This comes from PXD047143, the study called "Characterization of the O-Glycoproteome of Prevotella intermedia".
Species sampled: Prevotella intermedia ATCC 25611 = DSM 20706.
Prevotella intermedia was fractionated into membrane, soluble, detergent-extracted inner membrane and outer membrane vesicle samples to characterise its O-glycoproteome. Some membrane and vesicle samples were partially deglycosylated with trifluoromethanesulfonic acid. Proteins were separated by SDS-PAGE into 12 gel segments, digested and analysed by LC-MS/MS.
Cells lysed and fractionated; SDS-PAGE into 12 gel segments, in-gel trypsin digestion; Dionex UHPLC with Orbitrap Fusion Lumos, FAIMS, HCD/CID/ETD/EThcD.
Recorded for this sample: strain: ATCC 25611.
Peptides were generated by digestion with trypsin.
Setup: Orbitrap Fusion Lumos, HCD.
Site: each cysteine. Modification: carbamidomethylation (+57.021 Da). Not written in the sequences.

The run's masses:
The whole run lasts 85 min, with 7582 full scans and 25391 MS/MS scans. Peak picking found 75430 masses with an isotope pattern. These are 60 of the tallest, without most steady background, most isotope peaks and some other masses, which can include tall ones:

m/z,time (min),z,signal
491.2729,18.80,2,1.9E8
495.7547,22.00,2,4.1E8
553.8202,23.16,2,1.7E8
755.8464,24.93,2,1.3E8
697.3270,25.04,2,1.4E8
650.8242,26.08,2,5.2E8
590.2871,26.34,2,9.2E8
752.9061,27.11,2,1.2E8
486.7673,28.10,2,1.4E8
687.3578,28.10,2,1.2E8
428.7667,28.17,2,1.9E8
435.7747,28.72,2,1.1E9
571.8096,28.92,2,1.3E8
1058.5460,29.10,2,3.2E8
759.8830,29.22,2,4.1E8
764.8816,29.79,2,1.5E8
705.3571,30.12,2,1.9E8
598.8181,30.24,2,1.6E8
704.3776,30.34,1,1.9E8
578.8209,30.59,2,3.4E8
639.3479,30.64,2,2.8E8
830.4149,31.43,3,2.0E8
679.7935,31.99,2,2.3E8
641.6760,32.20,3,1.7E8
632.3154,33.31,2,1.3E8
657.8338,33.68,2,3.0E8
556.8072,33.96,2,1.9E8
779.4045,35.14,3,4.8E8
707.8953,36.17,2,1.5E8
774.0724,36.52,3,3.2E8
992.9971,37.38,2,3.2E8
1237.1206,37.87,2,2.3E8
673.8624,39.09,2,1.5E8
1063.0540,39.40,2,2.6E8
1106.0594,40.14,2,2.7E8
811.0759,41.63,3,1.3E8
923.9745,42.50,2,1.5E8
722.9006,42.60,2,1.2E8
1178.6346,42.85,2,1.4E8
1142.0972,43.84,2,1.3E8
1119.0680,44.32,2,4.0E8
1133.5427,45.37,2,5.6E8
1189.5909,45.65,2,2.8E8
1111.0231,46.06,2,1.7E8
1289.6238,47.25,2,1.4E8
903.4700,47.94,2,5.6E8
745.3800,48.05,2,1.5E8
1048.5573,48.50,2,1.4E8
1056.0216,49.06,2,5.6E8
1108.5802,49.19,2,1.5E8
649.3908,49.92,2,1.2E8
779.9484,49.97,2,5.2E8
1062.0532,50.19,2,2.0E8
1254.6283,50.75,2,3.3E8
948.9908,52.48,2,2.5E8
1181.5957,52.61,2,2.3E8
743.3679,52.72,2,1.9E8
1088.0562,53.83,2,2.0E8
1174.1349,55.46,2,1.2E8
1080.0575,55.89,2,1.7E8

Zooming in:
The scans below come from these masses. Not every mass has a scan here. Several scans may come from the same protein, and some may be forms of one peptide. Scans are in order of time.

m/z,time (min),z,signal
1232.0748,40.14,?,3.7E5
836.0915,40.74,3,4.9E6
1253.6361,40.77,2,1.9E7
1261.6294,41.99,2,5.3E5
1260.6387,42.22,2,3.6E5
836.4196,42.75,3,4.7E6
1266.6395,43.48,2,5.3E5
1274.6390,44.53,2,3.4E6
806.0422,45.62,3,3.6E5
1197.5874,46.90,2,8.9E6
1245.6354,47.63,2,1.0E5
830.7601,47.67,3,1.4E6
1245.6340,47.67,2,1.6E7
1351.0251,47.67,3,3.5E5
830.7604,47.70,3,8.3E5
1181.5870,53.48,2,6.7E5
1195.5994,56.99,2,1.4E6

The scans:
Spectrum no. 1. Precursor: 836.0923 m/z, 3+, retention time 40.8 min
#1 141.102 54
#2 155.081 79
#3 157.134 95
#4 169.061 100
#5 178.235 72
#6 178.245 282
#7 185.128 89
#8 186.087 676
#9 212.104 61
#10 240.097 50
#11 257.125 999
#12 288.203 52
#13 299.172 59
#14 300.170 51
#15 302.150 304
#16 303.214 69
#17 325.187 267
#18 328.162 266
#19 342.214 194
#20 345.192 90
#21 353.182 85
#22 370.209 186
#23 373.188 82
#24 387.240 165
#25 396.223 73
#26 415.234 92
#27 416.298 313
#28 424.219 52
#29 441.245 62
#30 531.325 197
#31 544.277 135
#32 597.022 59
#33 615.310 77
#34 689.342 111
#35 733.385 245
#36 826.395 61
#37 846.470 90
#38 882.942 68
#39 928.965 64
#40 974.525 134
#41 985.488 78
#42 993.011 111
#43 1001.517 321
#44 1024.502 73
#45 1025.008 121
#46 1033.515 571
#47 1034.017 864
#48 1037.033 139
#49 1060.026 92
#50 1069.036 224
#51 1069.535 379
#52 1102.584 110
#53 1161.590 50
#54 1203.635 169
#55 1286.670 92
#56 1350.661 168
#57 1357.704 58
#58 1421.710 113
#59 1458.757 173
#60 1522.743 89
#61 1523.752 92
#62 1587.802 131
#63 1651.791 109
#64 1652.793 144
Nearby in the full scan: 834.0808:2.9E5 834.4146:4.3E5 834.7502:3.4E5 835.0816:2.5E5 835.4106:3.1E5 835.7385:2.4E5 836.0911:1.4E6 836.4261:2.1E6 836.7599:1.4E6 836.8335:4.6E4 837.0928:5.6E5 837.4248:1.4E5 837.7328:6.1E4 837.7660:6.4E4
Matches:
* ANAIAPGFIETAM(ox)TQQLSDDIRK	almost certain
From: 3-oxoacyl-[acyl-carrier-protein] reductase (fabG, A0A0H5BA35)
Identified fragments: int. PG at 155.08; int. AI-CO at 157.13; b2-NH3 at 169.06; int. AI at 185.13; b2 at 186.09; b3-NH3 at 240.10; b3 at 257.13; int. NAI at 299.17; int. PGF at 302.15; y2 at 303.21; a4 at 342.21; b4-NH3 at 353.18; b4 at 370.21; int. APGF at 373.19; int. PGFI at 415.23; y3 at 416.30; b5-NH3 at 424.22; b5 at 441.25; y4 at 531.33; int. PGFIE at 544.28; y6 at 733.39; y14^2+ at 826.40; y7 at 846.47; y15^2+ at 882.94; y8 at 974.53; y18-CH4SO^2+ at 1001.52; y18-H2O^2+ at 1024.50; y18-NH3^2+ at 1025.01; y18^2+ at 1033.52; y18^2+ isotope at 1034.02; y19-CH4SO^2+ at 1037.03; y19-H2O^2+ at 1060.03; y19^2+ at 1069.04; y19^2+ isotope at 1069.54; y9 at 1102.58; y10 at 1203.64; y11-CH4SO at 1286.67; y11 at 1350.66; y12-CH4SO at 1357.70; y12 at 1421.71; y13-CH4SO at 1458.76; y13 at 1522.74; y13 isotope at 1523.75; y14-CH4SO at 1587.80; y14 at 1651.79; y14 isotope at 1652.79

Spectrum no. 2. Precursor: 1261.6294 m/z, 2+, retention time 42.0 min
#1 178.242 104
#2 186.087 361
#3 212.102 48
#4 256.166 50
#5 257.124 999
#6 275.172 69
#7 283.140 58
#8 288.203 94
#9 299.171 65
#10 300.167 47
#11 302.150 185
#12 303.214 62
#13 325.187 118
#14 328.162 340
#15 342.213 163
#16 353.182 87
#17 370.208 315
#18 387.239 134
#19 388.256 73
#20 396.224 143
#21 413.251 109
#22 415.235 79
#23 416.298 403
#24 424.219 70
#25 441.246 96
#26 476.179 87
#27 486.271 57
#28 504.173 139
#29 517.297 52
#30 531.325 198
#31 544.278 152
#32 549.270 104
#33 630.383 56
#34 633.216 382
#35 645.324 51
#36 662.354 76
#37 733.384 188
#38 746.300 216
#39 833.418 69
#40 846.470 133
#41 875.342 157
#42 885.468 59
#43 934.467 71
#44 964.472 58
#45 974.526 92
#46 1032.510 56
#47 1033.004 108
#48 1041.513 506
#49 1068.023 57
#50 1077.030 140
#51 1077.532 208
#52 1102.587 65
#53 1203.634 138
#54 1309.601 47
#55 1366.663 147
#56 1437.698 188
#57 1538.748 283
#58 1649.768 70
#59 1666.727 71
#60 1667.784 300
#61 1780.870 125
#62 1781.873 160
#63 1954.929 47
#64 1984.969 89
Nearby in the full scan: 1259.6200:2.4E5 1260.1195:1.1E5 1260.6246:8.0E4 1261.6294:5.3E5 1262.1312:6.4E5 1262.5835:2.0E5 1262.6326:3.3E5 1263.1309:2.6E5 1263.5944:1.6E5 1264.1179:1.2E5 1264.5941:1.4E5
Relative to scan 1, this peptide measures about 15.99 Da heavier. Recurring here: scan 1's y2, y3, y4, y6, y7, y8, y9 and y10. Shifted by that mass, divided by the ion's charge: scan 1's y11 to 1366.66, y12 to 1437.70, y13 to 1538.75, y14 to 1667.78, y18^2+ to 1041.51.
Matches:
* ANAIAPGFIETAM(diox)TQQLSDDIRK	highly likely
From: 3-oxoacyl-[acyl-carrier-protein] reductase (fabG, A0A0H5BA35)
Identified fragments: b2 at 186.09; int. AIA at 256.17; b3 at 257.12; int. NAI at 299.17; int. PGF at 302.15; y2 at 303.21; a4 at 342.21; b4-NH3 at 353.18; b4 at 370.21; a5 at 413.25; int. PGFI at 415.24; y3 at 416.30; b5-NH3 at 424.22; b5 at 441.25; y4 at 531.33; int. PGFIE at 544.28; int. PGFIET at 645.32; y6 at 733.38; y7 at 846.47; y16^2+ at 964.47; y8 at 974.53; y18-H2O^2+ at 1032.51; y18-NH3^2+ at 1033.00; y18^2+ at 1041.51; y19-H2O^2+ at 1068.02; y19^2+ at 1077.03; y19^2+ isotope at 1077.53; y9 at 1102.59; y10 at 1203.63; y11 at 1366.66; y12 at 1437.70; y13 at 1538.75; y14-H2O at 1649.77; y14 at 1667.78; y15 at 1780.87; y15 isotope at 1781.87; y17 at 1984.97

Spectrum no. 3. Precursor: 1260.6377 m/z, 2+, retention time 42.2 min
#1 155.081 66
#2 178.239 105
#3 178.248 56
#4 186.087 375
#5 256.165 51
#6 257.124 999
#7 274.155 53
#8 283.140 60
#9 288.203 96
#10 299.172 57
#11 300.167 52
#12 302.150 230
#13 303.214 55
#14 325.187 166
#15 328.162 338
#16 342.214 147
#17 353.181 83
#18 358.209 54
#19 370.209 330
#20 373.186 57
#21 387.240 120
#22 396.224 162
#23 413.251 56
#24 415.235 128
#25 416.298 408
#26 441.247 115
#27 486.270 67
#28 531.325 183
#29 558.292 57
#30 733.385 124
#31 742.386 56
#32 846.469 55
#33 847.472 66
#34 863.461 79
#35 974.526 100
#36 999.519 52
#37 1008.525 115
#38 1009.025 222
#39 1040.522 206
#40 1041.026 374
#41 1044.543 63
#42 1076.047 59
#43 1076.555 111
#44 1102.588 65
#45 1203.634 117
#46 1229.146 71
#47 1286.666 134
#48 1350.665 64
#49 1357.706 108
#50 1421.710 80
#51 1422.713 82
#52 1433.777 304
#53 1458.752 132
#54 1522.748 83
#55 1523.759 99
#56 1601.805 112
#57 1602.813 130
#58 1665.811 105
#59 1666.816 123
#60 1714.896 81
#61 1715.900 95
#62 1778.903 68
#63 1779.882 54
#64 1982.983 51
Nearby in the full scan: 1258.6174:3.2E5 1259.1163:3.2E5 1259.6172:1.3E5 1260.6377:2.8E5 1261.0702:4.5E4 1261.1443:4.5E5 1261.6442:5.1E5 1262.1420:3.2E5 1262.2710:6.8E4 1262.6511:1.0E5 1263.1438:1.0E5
Compared with scan 1, this peptide measures about 14.01 Da heavier. Recurring here: that scan's y6, y7, y8, y9, y10, y11, y12 and y13. Moved by the same mass, divided by the ion's charge: scan 1's y14 to 1665.81, y18^2+ to 1040.52, y19^2+ to 1076.05.
Matches:
* ANAIAPGFIE(me)TAM(ox)TQQLSDDIRK	highly likely
From: 3-oxoacyl-[acyl-carrier-protein] reductase (fabG, A0A0H5BA35)
Identified fragments: int. PG at 155.08; b2 at 186.09; int. AIA at 256.17; b3 at 257.12; int. NAI at 299.17; int. PGF at 302.15; y2 at 303.21; a4 at 342.21; b4-NH3 at 353.18; b4 at 370.21; int. APGF at 373.19; a5 at 413.25; int. PGFI at 415.24; y3 at 416.30; b5 at 441.25; y4 at 531.33; int. PGFIE(me) at 558.29; y6 at 733.39; b8 at 742.39; y7 at 846.47; y8 at 974.53; y18-CH4SO^2+ at 1008.53; y18-CH4SO^2+ isotope at 1009.03; y18^2+ at 1040.52; y18^2+ isotope at 1041.03; y19^2+ at 1076.05; y19^2+ isotope at 1076.56; y9 at 1102.59; y10 at 1203.63; y11-CH4SO at 1286.67; y11 at 1350.67; y12-CH4SO at 1357.71; y12 at 1421.71; y12 isotope at 1422.71; y13-CH4SO at 1458.75; y13 at 1522.75; y13 isotope at 1523.76; y14-CH4SO at 1601.81; y14-CH4SO isotope at 1602.81; y14 at 1665.81; y14 isotope at 1666.82; y15-CH4SO at 1714.90; y15-CH4SO isotope at 1715.90; y15 at 1778.90; y17 at 1982.98

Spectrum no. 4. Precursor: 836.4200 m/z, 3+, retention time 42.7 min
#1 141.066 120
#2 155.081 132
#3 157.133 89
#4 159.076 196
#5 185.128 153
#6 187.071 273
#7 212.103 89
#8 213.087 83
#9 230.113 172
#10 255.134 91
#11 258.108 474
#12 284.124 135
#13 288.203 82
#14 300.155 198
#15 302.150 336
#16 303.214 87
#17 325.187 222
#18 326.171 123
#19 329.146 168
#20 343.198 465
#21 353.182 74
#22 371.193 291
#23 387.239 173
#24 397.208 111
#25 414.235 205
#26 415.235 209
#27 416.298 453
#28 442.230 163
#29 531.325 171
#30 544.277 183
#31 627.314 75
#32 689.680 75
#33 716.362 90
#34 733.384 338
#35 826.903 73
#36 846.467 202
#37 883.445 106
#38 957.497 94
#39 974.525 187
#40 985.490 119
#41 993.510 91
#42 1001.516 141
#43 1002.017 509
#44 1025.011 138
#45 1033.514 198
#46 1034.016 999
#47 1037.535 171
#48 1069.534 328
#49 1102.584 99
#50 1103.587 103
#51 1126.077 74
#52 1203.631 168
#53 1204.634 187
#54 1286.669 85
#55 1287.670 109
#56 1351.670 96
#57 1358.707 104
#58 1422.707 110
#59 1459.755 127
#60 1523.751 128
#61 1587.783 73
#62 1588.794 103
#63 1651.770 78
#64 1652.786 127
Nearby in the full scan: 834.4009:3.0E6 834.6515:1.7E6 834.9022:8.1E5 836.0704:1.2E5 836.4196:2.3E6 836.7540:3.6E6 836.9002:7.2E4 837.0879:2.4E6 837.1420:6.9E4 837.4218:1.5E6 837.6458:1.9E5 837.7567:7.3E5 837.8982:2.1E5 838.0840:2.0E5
Compared with scan 1, the neutral mass is about 0.98 Da heavier. The peaks in common include that scan's y2, y3, y4, y6, y7 and y8. Shifted by that mass: scan 1's y9 to 1103.59, y10 to 1204.63, y11 to 1351.67, y12 to 1422.71, y13 to 1523.75.
Matches:
* ANAIAPGFIETAM(ox)TQ(deam)QLSDDIRK	highly likely
* ANAIAPGFIETAM(ox)TQQ(deam)LSDDIRK	less likely
The site of the modification is ambiguous.
From: 3-oxoacyl-[acyl-carrier-protein] reductase (fabG, A0A0H5BA35)
Identified fragments (top candidate): int. PGF at 302.15; y2 at 303.21; b4-NH3 at 353.18; int. Q(deam)QL at 371.19; y7-NH3^2+ at 415.24; y3 at 416.30; y4 at 531.33; int. PGFIE at 544.28; y6-NH3 at 716.36; y6 at 733.38; y14^2+ at 826.90; y7 at 846.47; y15^2+ at 883.45; y8-NH3 at 957.50; y8 at 974.53; y17^2+ at 985.49; y18-CH4SO^2+ at 1002.02; y18-H2O^2+ at 1025.01; y18^2+ at 1034.02; y19-CH4SO^2+ at 1037.54; y19^2+ at 1069.53; y9 at 1103.59; y20^2+ at 1126.08; y10 at 1204.63; y11-CH4SO at 1287.67; y11 at 1351.67; y12-CH4SO at 1358.71; y12 at 1422.71; y13-CH4SO at 1459.76; y13 at 1523.75; y14-CH4SO at 1588.79; y14 at 1652.79

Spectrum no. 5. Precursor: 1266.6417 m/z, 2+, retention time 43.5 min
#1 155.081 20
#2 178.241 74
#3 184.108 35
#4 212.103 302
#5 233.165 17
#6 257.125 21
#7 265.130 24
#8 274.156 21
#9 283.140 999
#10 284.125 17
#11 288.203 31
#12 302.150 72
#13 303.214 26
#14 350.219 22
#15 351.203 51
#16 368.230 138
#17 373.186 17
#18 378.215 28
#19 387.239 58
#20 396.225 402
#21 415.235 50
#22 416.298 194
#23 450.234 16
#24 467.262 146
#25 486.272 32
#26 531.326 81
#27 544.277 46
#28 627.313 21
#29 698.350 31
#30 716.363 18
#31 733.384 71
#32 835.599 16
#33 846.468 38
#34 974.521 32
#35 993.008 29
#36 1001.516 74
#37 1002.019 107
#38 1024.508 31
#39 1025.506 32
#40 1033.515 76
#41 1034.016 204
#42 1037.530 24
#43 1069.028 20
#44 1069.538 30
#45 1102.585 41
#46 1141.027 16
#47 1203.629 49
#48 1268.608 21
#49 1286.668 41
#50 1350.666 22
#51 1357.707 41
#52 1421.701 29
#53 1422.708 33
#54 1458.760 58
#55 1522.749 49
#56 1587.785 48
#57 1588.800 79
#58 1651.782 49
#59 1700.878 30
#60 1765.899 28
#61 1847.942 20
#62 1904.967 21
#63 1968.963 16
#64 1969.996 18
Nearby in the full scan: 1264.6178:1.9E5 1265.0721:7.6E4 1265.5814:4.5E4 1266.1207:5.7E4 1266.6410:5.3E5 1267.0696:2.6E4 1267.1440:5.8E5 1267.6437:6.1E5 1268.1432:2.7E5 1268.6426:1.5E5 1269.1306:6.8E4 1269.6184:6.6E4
Against scan 1, the neutral mass is about 26.01 Da heavier. Shared peaks include scan 1's y9, y10, y11, y12, y13, y14, y18^2+ and y19^2+. Moved by the same mass: scan 1's b2 to 212.10, b3 to 283.14, b4 to 396.23, b5 to 467.26.
Matches:
* (+26)-ANAIAPGFIETAM(ox)TQQLSDDIRK	highly likely
From: 3-oxoacyl-[acyl-carrier-protein] reductase (fabG, A0A0H5BA35)
Identified fragments: int. PG at 155.08; a2 at 184.11; b2 at 212.10; int. QQ at 257.13; b3-H2O at 265.13; b3 at 283.14; int. PGF at 302.15; y2 at 303.21; a4 at 368.23; int. APGF at 373.19; b4-H2O at 378.22; b4 at 396.23; int. PGFI at 415.24; y3 at 416.30; b5-NH3 at 450.23; b5 at 467.26; y4 at 531.33; int. PGFIE at 544.28; y6-NH3 at 716.36; y6 at 733.38; y7 at 846.47; y8 at 974.52; y18-CH4SO^2+ at 1001.52; y18-CH4SO^2+ isotope at 1002.02; y18-H2O^2+ at 1024.51; y18^2+ at 1033.52; y19^2+ at 1069.03; y19^2+ isotope at 1069.54; y9 at 1102.59; y10 at 1203.63; y11-CH4SO at 1286.67; y11 at 1350.67; y12-CH4SO at 1357.71; y12 at 1421.70; y12 isotope at 1422.71; y13-CH4SO at 1458.76; y13 at 1522.75; y14 at 1651.78; y15-CH4SO at 1700.88; y16-CH4SO at 1847.94; y17-CH4SO at 1904.97; y17 at 1968.96

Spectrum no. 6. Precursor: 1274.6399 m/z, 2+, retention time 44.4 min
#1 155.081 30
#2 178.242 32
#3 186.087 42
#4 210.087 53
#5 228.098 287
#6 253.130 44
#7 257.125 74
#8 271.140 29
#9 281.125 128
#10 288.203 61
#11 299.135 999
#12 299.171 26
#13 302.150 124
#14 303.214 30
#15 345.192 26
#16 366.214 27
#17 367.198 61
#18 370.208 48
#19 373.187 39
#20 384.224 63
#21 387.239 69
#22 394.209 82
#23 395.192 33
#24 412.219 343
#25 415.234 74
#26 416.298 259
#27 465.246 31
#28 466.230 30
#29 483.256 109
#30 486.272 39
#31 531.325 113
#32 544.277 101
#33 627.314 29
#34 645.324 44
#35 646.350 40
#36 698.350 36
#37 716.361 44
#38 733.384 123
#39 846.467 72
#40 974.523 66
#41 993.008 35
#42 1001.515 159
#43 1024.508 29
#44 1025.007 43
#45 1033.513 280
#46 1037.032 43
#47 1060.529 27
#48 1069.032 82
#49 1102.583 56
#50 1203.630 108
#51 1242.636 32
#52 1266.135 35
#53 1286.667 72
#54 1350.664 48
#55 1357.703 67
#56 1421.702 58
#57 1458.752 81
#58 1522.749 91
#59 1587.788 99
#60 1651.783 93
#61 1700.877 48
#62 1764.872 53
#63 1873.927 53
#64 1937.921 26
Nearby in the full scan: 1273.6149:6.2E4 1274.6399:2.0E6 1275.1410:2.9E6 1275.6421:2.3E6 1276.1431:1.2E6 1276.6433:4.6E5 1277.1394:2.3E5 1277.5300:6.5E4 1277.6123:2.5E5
Relative to scan 1, this peptide measures about 42.01 Da heavier. The peaks in common include that scan's y9, y10, y11, y12, y13, y14, y18^2+ and y19^2+. Moved by the same mass: that scan's b2 to 228.10, b3 to 299.14, b4 to 412.22, b5 to 483.26.
Matches:
* (ac)-ANAIAPGFIETAM(ox)TQQLSDDIRK	more likely than not
From: 3-oxoacyl-[acyl-carrier-protein] reductase (fabG, A0A0H5BA35), if the peptide is right
Identified fragments: int. PG at 155.08; int. NA at 186.09; b2-H2O at 210.09; b2 at 228.10; int. QQ at 257.13; a3 at 271.14; b3-H2O at 281.13; b3 at 299.14; int. NAI at 299.17; int. PGF at 302.15; y2 at 303.21; int. QQL at 370.21; int. APGF at 373.19; a4 at 384.22; b4-H2O at 394.21; b4-NH3 at 395.19; b4 at 412.22; int. PGFI at 415.23; y3 at 416.30; b5-H2O at 465.25; b5-NH3 at 466.23; b5 at 483.26; y4 at 531.33; int. PGFIE at 544.28; int. PGFIET at 645.32; y5 at 646.35; y6-NH3 at 716.36; y6 at 733.38; y7 at 846.47; y8 at 974.52; y18-CH4SO^2+ at 1001.52; y18-H2O^2+ at 1024.51; y18-NH3^2+ at 1025.01; y18^2+ at 1033.51; y19-CH4SO^2+ at 1037.03; y19-NH3^2+ at 1060.53; y19^2+ at 1069.03; y9 at 1102.58; y10 at 1203.63; p-CH4SO^2+ at 1242.64; p-NH3^2+ at 1266.14; y11-CH4SO at 1286.67; y11 at 1350.66; y12-CH4SO at 1357.70; y12 at 1421.70; y13-CH4SO at 1458.75; y13 at 1522.75; y14-CH4SO at 1587.79; y14 at 1651.78; y15-CH4SO at 1700.88; y15 at 1764.87

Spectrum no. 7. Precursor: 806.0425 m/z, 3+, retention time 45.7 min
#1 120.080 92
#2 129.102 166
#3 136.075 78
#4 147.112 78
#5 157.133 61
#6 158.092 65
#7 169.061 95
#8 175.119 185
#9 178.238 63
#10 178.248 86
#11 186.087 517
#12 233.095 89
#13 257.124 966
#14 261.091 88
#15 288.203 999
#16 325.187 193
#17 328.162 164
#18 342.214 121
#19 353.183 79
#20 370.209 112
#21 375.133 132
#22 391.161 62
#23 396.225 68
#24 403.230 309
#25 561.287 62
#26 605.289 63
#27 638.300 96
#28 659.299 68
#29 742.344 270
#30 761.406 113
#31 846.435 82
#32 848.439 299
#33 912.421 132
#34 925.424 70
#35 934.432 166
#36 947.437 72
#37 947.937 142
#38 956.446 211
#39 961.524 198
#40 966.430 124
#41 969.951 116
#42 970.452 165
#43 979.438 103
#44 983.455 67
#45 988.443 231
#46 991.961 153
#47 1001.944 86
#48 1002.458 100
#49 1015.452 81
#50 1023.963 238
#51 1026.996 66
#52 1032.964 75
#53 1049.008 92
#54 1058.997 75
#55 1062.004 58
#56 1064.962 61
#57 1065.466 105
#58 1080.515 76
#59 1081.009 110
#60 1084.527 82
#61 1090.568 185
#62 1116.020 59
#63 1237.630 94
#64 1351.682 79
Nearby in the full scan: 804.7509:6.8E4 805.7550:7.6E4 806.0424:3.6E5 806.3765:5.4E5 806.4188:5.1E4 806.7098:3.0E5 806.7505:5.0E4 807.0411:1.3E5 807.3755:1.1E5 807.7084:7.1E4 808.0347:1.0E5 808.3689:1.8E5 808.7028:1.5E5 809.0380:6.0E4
Matches:
* ANAIAPGFIETAM(ox)TQQLSDDIR + a calcium ion in place of two protons (+37.947 Da) (site open)	less likely
From: 3-oxoacyl-[acyl-carrier-protein] reductase (fabG, A0A0H5BA35), if the peptide is right
Identified fragments: Imm-F at 120.08; a2 at 158.09; b2-NH3 at 169.06; y1 at 175.12; b2 at 186.09; b3 at 257.12; y2 at 288.20; a4 at 342.21; b4-NH3 at 353.18; b4 at 370.21; y3 at 403.23; y5 at 605.29; y11-H2O^2+ at 638.30; y7 at 846.44; y17-CH4SO^2+ at 956.45; y17-H2O^2+ at 979.44; y17^2+ at 988.44; y18-CH4SO^2+ at 991.96; y18-NH3^2+ at 1015.45; y18^2+ at 1023.96; y20^2+ at 1116.02

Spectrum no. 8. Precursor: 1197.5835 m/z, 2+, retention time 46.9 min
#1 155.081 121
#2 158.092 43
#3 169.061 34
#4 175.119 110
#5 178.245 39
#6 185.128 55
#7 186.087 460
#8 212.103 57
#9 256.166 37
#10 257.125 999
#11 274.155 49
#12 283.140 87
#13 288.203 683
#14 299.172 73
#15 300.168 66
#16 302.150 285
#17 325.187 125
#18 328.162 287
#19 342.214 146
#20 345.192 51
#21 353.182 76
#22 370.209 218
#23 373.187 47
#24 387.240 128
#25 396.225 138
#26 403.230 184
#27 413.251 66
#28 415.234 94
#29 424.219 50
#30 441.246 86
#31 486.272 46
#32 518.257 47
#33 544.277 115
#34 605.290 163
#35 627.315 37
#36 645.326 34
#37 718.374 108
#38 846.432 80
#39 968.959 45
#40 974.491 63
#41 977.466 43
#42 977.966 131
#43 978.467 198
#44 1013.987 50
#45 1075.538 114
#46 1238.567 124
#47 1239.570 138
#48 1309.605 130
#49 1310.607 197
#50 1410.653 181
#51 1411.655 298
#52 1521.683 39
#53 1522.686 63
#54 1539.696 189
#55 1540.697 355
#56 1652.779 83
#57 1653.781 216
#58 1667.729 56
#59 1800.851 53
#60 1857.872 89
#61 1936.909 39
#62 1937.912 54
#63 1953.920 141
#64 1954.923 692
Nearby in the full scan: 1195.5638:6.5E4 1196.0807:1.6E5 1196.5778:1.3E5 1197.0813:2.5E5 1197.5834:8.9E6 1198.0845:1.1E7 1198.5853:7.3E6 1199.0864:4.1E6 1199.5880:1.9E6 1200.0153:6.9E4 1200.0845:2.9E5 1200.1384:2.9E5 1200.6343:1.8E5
Against scan 2, this peptide measures about 128.09 Da lighter. Shared peaks include that scan's b2, b3, b4 and b5. Moved by the same mass: scan 2's y2 to 175.12 (y1 here), y3 to 288.20 (y2 here), y4 to 403.23 (y3 here), y6 to 605.29 (y5 here), y7 to 718.37 (y6 here).
Matches:
* ANAIAPGFIETAM(diox)TQQLSDDIR	highly likely
From: 3-oxoacyl-[acyl-carrier-protein] reductase (fabG, A0A0H5BA35)
Identified fragments: int. PG at 155.08; a2 at 158.09; b2-NH3 at 169.06; y1 at 175.12; int. AI at 185.13; b2 at 186.09; int. AIA at 256.17; b3 at 257.13; y2 at 288.20; int. NAI at 299.17; int. PGF at 302.15; a4 at 342.21; b4-NH3 at 353.18; b4 at 370.21; int. APGF at 373.19; y3 at 403.23; a5 at 413.25; int. PGFI at 415.23; b5-NH3 at 424.22; b5 at 441.25; y4 at 518.26; int. PGFIE at 544.28; y5 at 605.29; int. PGFIET at 645.33; y6 at 718.37; y7 at 846.43; y17-NH3^2+ at 968.96; y8 at 974.49; y17^2+ at 977.47; y9 at 1075.54; y10 at 1238.57; y10 isotope at 1239.57; y11 at 1309.61; y11 isotope at 1310.61; y12 at 1410.65; y12 isotope at 1411.66; y13-H2O at 1521.68; y13-H2O isotope at 1522.69; y13 at 1539.70; y14 at 1652.78; y17-NH3 at 1936.91; y17-NH3 isotope at 1937.91; y17 at 1953.92

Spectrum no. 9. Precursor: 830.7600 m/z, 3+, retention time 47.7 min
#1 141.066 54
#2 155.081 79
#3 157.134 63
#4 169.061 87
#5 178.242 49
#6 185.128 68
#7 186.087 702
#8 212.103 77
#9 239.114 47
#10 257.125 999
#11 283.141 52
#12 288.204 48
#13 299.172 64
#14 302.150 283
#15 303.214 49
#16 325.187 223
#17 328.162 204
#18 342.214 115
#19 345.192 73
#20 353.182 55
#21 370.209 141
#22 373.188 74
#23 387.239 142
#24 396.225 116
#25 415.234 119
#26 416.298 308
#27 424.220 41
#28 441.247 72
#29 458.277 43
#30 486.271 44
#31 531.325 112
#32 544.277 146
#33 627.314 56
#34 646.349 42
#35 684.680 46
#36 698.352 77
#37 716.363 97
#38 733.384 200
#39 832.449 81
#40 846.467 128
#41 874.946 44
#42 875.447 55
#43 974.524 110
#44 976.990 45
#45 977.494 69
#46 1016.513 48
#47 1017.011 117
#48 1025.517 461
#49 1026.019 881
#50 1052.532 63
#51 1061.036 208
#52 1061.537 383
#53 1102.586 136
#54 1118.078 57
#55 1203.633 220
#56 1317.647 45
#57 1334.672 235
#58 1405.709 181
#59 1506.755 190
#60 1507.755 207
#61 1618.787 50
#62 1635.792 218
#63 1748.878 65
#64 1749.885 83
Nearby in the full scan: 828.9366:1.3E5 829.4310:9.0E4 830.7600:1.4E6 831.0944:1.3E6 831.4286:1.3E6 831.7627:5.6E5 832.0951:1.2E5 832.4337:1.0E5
Against scan 1, the neutral mass is about 16.00 Da lighter. The peaks in common include scan 1's y2, y3, y4, y6, y7, y8, y9 and y10. Shifted by that mass, divided by the ion's charge: that scan's y11 to 1334.67, y12 to 1405.71, y13 to 1506.76, y14 to 1635.79, y15^2+ to 874.95.
Matches:
* ANAIAPGFIETAMTQQLSDDIRK	almost certain
From: 3-oxoacyl-[acyl-carrier-protein] reductase (fabG, A0A0H5BA35)
Identified fragments: int. PG at 155.08; int. AI-CO at 157.13; b2-NH3 at 169.06; int. AI at 185.13; b2 at 186.09; b3-H2O at 239.11; b3 at 257.13; int. NAI at 299.17; int. PGF at 302.15; y2 at 303.21; a4 at 342.21; b4-NH3 at 353.18; b4 at 370.21; int. APGF at 373.19; int. PGFI at 415.23; y3 at 416.30; b5-NH3 at 424.22; b5 at 441.25; y4 at 531.33; int. PGFIE at 544.28; y5 at 646.35; y6-NH3 at 716.36; y6 at 733.38; y7 at 846.47; y15^2+ at 874.95; y15^2+ isotope at 875.45; y8 at 974.52; y17^2+ at 976.99; y17^2+ isotope at 977.49; y18-H2O^2+ at 1016.51; y18-NH3^2+ at 1017.01; y18^2+ at 1025.52; y18^2+ isotope at 1026.02; y19-NH3^2+ at 1052.53; y19^2+ at 1061.04; y19^2+ isotope at 1061.54; y9 at 1102.59; y10 at 1203.63; y11-NH3 at 1317.65; y11 at 1334.67; y12 at 1405.71; y13 at 1506.76; y13 isotope at 1507.76; y14-NH3 at 1618.79; y14 at 1635.79; y15 at 1748.88; y15 isotope at 1749.89

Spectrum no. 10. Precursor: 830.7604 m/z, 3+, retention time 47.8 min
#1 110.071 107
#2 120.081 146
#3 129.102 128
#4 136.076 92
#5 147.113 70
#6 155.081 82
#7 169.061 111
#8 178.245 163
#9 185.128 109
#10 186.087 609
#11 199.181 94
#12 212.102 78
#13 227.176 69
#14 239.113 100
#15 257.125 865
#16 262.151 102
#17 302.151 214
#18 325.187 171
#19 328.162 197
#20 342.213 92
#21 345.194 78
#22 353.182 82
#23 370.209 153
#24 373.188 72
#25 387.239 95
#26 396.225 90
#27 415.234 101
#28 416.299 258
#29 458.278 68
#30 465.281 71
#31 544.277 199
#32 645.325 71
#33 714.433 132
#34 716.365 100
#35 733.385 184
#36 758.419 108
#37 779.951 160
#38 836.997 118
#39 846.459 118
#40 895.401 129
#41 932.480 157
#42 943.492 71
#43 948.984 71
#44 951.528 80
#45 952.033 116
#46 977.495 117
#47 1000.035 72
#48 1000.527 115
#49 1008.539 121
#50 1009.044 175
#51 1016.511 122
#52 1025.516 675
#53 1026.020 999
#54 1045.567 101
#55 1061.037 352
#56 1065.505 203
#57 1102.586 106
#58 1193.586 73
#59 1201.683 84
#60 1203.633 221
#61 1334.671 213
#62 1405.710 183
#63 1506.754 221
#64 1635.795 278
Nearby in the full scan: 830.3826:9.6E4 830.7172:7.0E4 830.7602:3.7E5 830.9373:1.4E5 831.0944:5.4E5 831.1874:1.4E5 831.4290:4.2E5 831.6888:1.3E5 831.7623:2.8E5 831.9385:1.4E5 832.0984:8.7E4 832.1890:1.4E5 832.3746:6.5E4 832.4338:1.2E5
Same precursor as scan 9 and at about the same time. The peaks in common include that scan's y9, y10, y11, y12, y13, y14, y18^2+ and y19^2+.
Matches:
* ANAIAPGFIETAMTQQLSDDIRK	almost certain
From: 3-oxoacyl-[acyl-carrier-protein] reductase (fabG, A0A0H5BA35)
Identified fragments: Imm-F at 120.08; y1-H2O at 129.10; y1 at 147.11; int. PG at 155.08; b2-NH3 at 169.06; int. AI at 185.13; b2 at 186.09; b3-H2O at 239.11; b3 at 257.13; int. PGF at 302.15; a4 at 342.21; b4-NH3 at 353.18; b4 at 370.21; int. APGF at 373.19; int. PGFI at 415.23; y3 at 416.30; int. PGFIE at 544.28; int. PGFIET at 645.33; y6 at 733.39; y7 at 846.46; y18-H2O^2+ at 1016.51; y18^2+ at 1025.52; y18^2+ isotope at 1026.02; y19^2+ at 1061.04; y9 at 1102.59; y10 at 1203.63; y11 at 1334.67; y12 at 1405.71; y13 at 1506.75; y14 at 1635.80

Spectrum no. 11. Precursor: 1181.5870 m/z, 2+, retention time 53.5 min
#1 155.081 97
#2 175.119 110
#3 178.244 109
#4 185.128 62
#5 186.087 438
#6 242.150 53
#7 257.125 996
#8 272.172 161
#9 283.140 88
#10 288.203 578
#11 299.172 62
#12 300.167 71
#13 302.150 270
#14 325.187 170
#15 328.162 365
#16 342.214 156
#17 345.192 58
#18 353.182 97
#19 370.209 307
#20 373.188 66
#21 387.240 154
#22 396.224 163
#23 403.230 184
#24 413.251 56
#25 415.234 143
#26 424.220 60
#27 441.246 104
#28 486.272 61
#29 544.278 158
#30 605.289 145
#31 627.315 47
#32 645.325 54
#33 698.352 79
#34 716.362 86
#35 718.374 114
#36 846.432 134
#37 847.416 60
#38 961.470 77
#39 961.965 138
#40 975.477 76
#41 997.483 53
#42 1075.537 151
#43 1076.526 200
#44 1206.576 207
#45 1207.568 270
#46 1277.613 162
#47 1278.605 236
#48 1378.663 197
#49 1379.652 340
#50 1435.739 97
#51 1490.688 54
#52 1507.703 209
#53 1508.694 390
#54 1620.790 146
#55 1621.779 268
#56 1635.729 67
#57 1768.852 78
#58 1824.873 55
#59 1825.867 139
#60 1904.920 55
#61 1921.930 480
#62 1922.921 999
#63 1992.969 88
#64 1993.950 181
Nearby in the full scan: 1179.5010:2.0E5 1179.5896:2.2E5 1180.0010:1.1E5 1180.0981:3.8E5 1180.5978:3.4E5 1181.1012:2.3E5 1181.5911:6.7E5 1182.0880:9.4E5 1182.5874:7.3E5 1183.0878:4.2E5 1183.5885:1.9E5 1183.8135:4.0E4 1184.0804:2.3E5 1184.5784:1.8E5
Compared with scan 8, the neutral mass is about 31.99 Da lighter. Recurring here: that scan's b5, y1, y2, y3, y5, y6, y7 and y9. Moved by the same mass: that scan's y10 to 1206.58, y11 to 1277.61, y12 to 1378.66, y13 to 1507.70, y14 to 1620.79.
Matches:
* ANAIAPGFIETAMTQQLSDDIR	almost certain
From: 3-oxoacyl-[acyl-carrier-protein] reductase (fabG, A0A0H5BA35)
Identified fragments: int. PG at 155.08; y1 at 175.12; int. AI at 185.13; b2 at 186.09; int. QL at 242.15; b3 at 257.13; y2 at 288.20; int. NAI at 299.17; int. PGF at 302.15; a4 at 342.21; b4-NH3 at 353.18; b4 at 370.21; int. APGF at 373.19; y3 at 403.23; a5 at 413.25; int. PGFI at 415.23; b5-NH3 at 424.22; b5 at 441.25; int. PGFIE at 544.28; y5 at 605.29; int. PGFIET at 645.33; y6 at 718.37; y7 at 846.43; y17^2+ at 961.47; y17^2+ isotope at 961.97; y9 at 1075.54; y10 at 1206.58; y11 at 1277.61; y12 at 1378.66; y13-NH3 at 1490.69; y13 at 1507.70; y14 at 1620.79; y16 at 1824.87; y17-NH3 at 1904.92; y17 at 1921.93; y17 isotope at 1922.92; y18 at 1992.97

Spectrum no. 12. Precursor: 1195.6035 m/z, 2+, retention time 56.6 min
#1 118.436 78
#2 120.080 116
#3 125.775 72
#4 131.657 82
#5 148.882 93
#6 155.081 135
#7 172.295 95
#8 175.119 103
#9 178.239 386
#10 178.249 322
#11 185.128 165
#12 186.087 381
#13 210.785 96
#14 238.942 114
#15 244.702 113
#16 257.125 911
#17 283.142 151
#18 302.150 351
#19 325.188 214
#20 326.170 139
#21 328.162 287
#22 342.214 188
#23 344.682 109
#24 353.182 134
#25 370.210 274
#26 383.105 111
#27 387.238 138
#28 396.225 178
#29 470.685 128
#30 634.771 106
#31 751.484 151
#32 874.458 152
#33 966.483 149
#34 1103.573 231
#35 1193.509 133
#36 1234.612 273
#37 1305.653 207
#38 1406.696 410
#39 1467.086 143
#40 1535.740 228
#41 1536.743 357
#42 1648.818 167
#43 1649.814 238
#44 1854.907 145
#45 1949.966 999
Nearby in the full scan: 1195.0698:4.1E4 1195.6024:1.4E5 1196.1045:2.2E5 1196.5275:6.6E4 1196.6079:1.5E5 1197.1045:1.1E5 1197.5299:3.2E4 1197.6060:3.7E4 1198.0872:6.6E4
Matches: no reliable match

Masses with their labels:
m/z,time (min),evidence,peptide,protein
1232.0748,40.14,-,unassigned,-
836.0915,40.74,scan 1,ANAIAPGFIETAM(ox)TQQLSDDIRK,fabG
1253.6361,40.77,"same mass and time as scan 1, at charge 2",ANAIAPGFIETAM(ox)TQQLSDDIRK,fabG
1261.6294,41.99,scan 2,ANAIAPGFIETAM(diox)TQQLSDDIRK,fabG
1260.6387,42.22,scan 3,ANAIAPGFIE(me)TAM(ox)TQQLSDDIRK,fabG
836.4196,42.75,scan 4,ANAIAPGFIETAM(ox)TQ(deam)QLSDDIRK (site uncertain),fabG
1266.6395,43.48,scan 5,(+26)-ANAIAPGFIETAM(ox)TQQLSDDIRK,fabG
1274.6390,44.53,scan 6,(ac)-ANAIAPGFIETAM(ox)TQQLSDDIRK (uncertain),"fabG, if the peptide is right"
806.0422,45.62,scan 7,ANAIAPGFIETAM(ox)TQQLSDDIR with a calcium ion in place of two protons (+37.947 Da); the site is not settled (only a guess),"fabG, if the peptide is right"
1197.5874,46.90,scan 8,ANAIAPGFIETAM(diox)TQQLSDDIR,fabG
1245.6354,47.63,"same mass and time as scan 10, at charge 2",ANAIAPGFIETAMTQQLSDDIRK,fabG
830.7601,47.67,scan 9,ANAIAPGFIETAMTQQLSDDIRK,fabG
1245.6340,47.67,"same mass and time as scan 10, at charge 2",ANAIAPGFIETAMTQQLSDDIRK,fabG
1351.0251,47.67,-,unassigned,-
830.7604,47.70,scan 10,ANAIAPGFIETAMTQQLSDDIRK,fabG
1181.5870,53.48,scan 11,ANAIAPGFIETAMTQQLSDDIR,fabG
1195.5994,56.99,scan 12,unassigned,-

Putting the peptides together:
- Scans 1, 2, 3, 4, 5, 8, 9, 10 and 11: 2 peptides of 3-oxoacyl-[acyl-carrier-protein] reductase (fabG, A0A0H5BA35). These scans cover residues 181-203 of its 248 residues. Scans 6 and 7 may belong here too.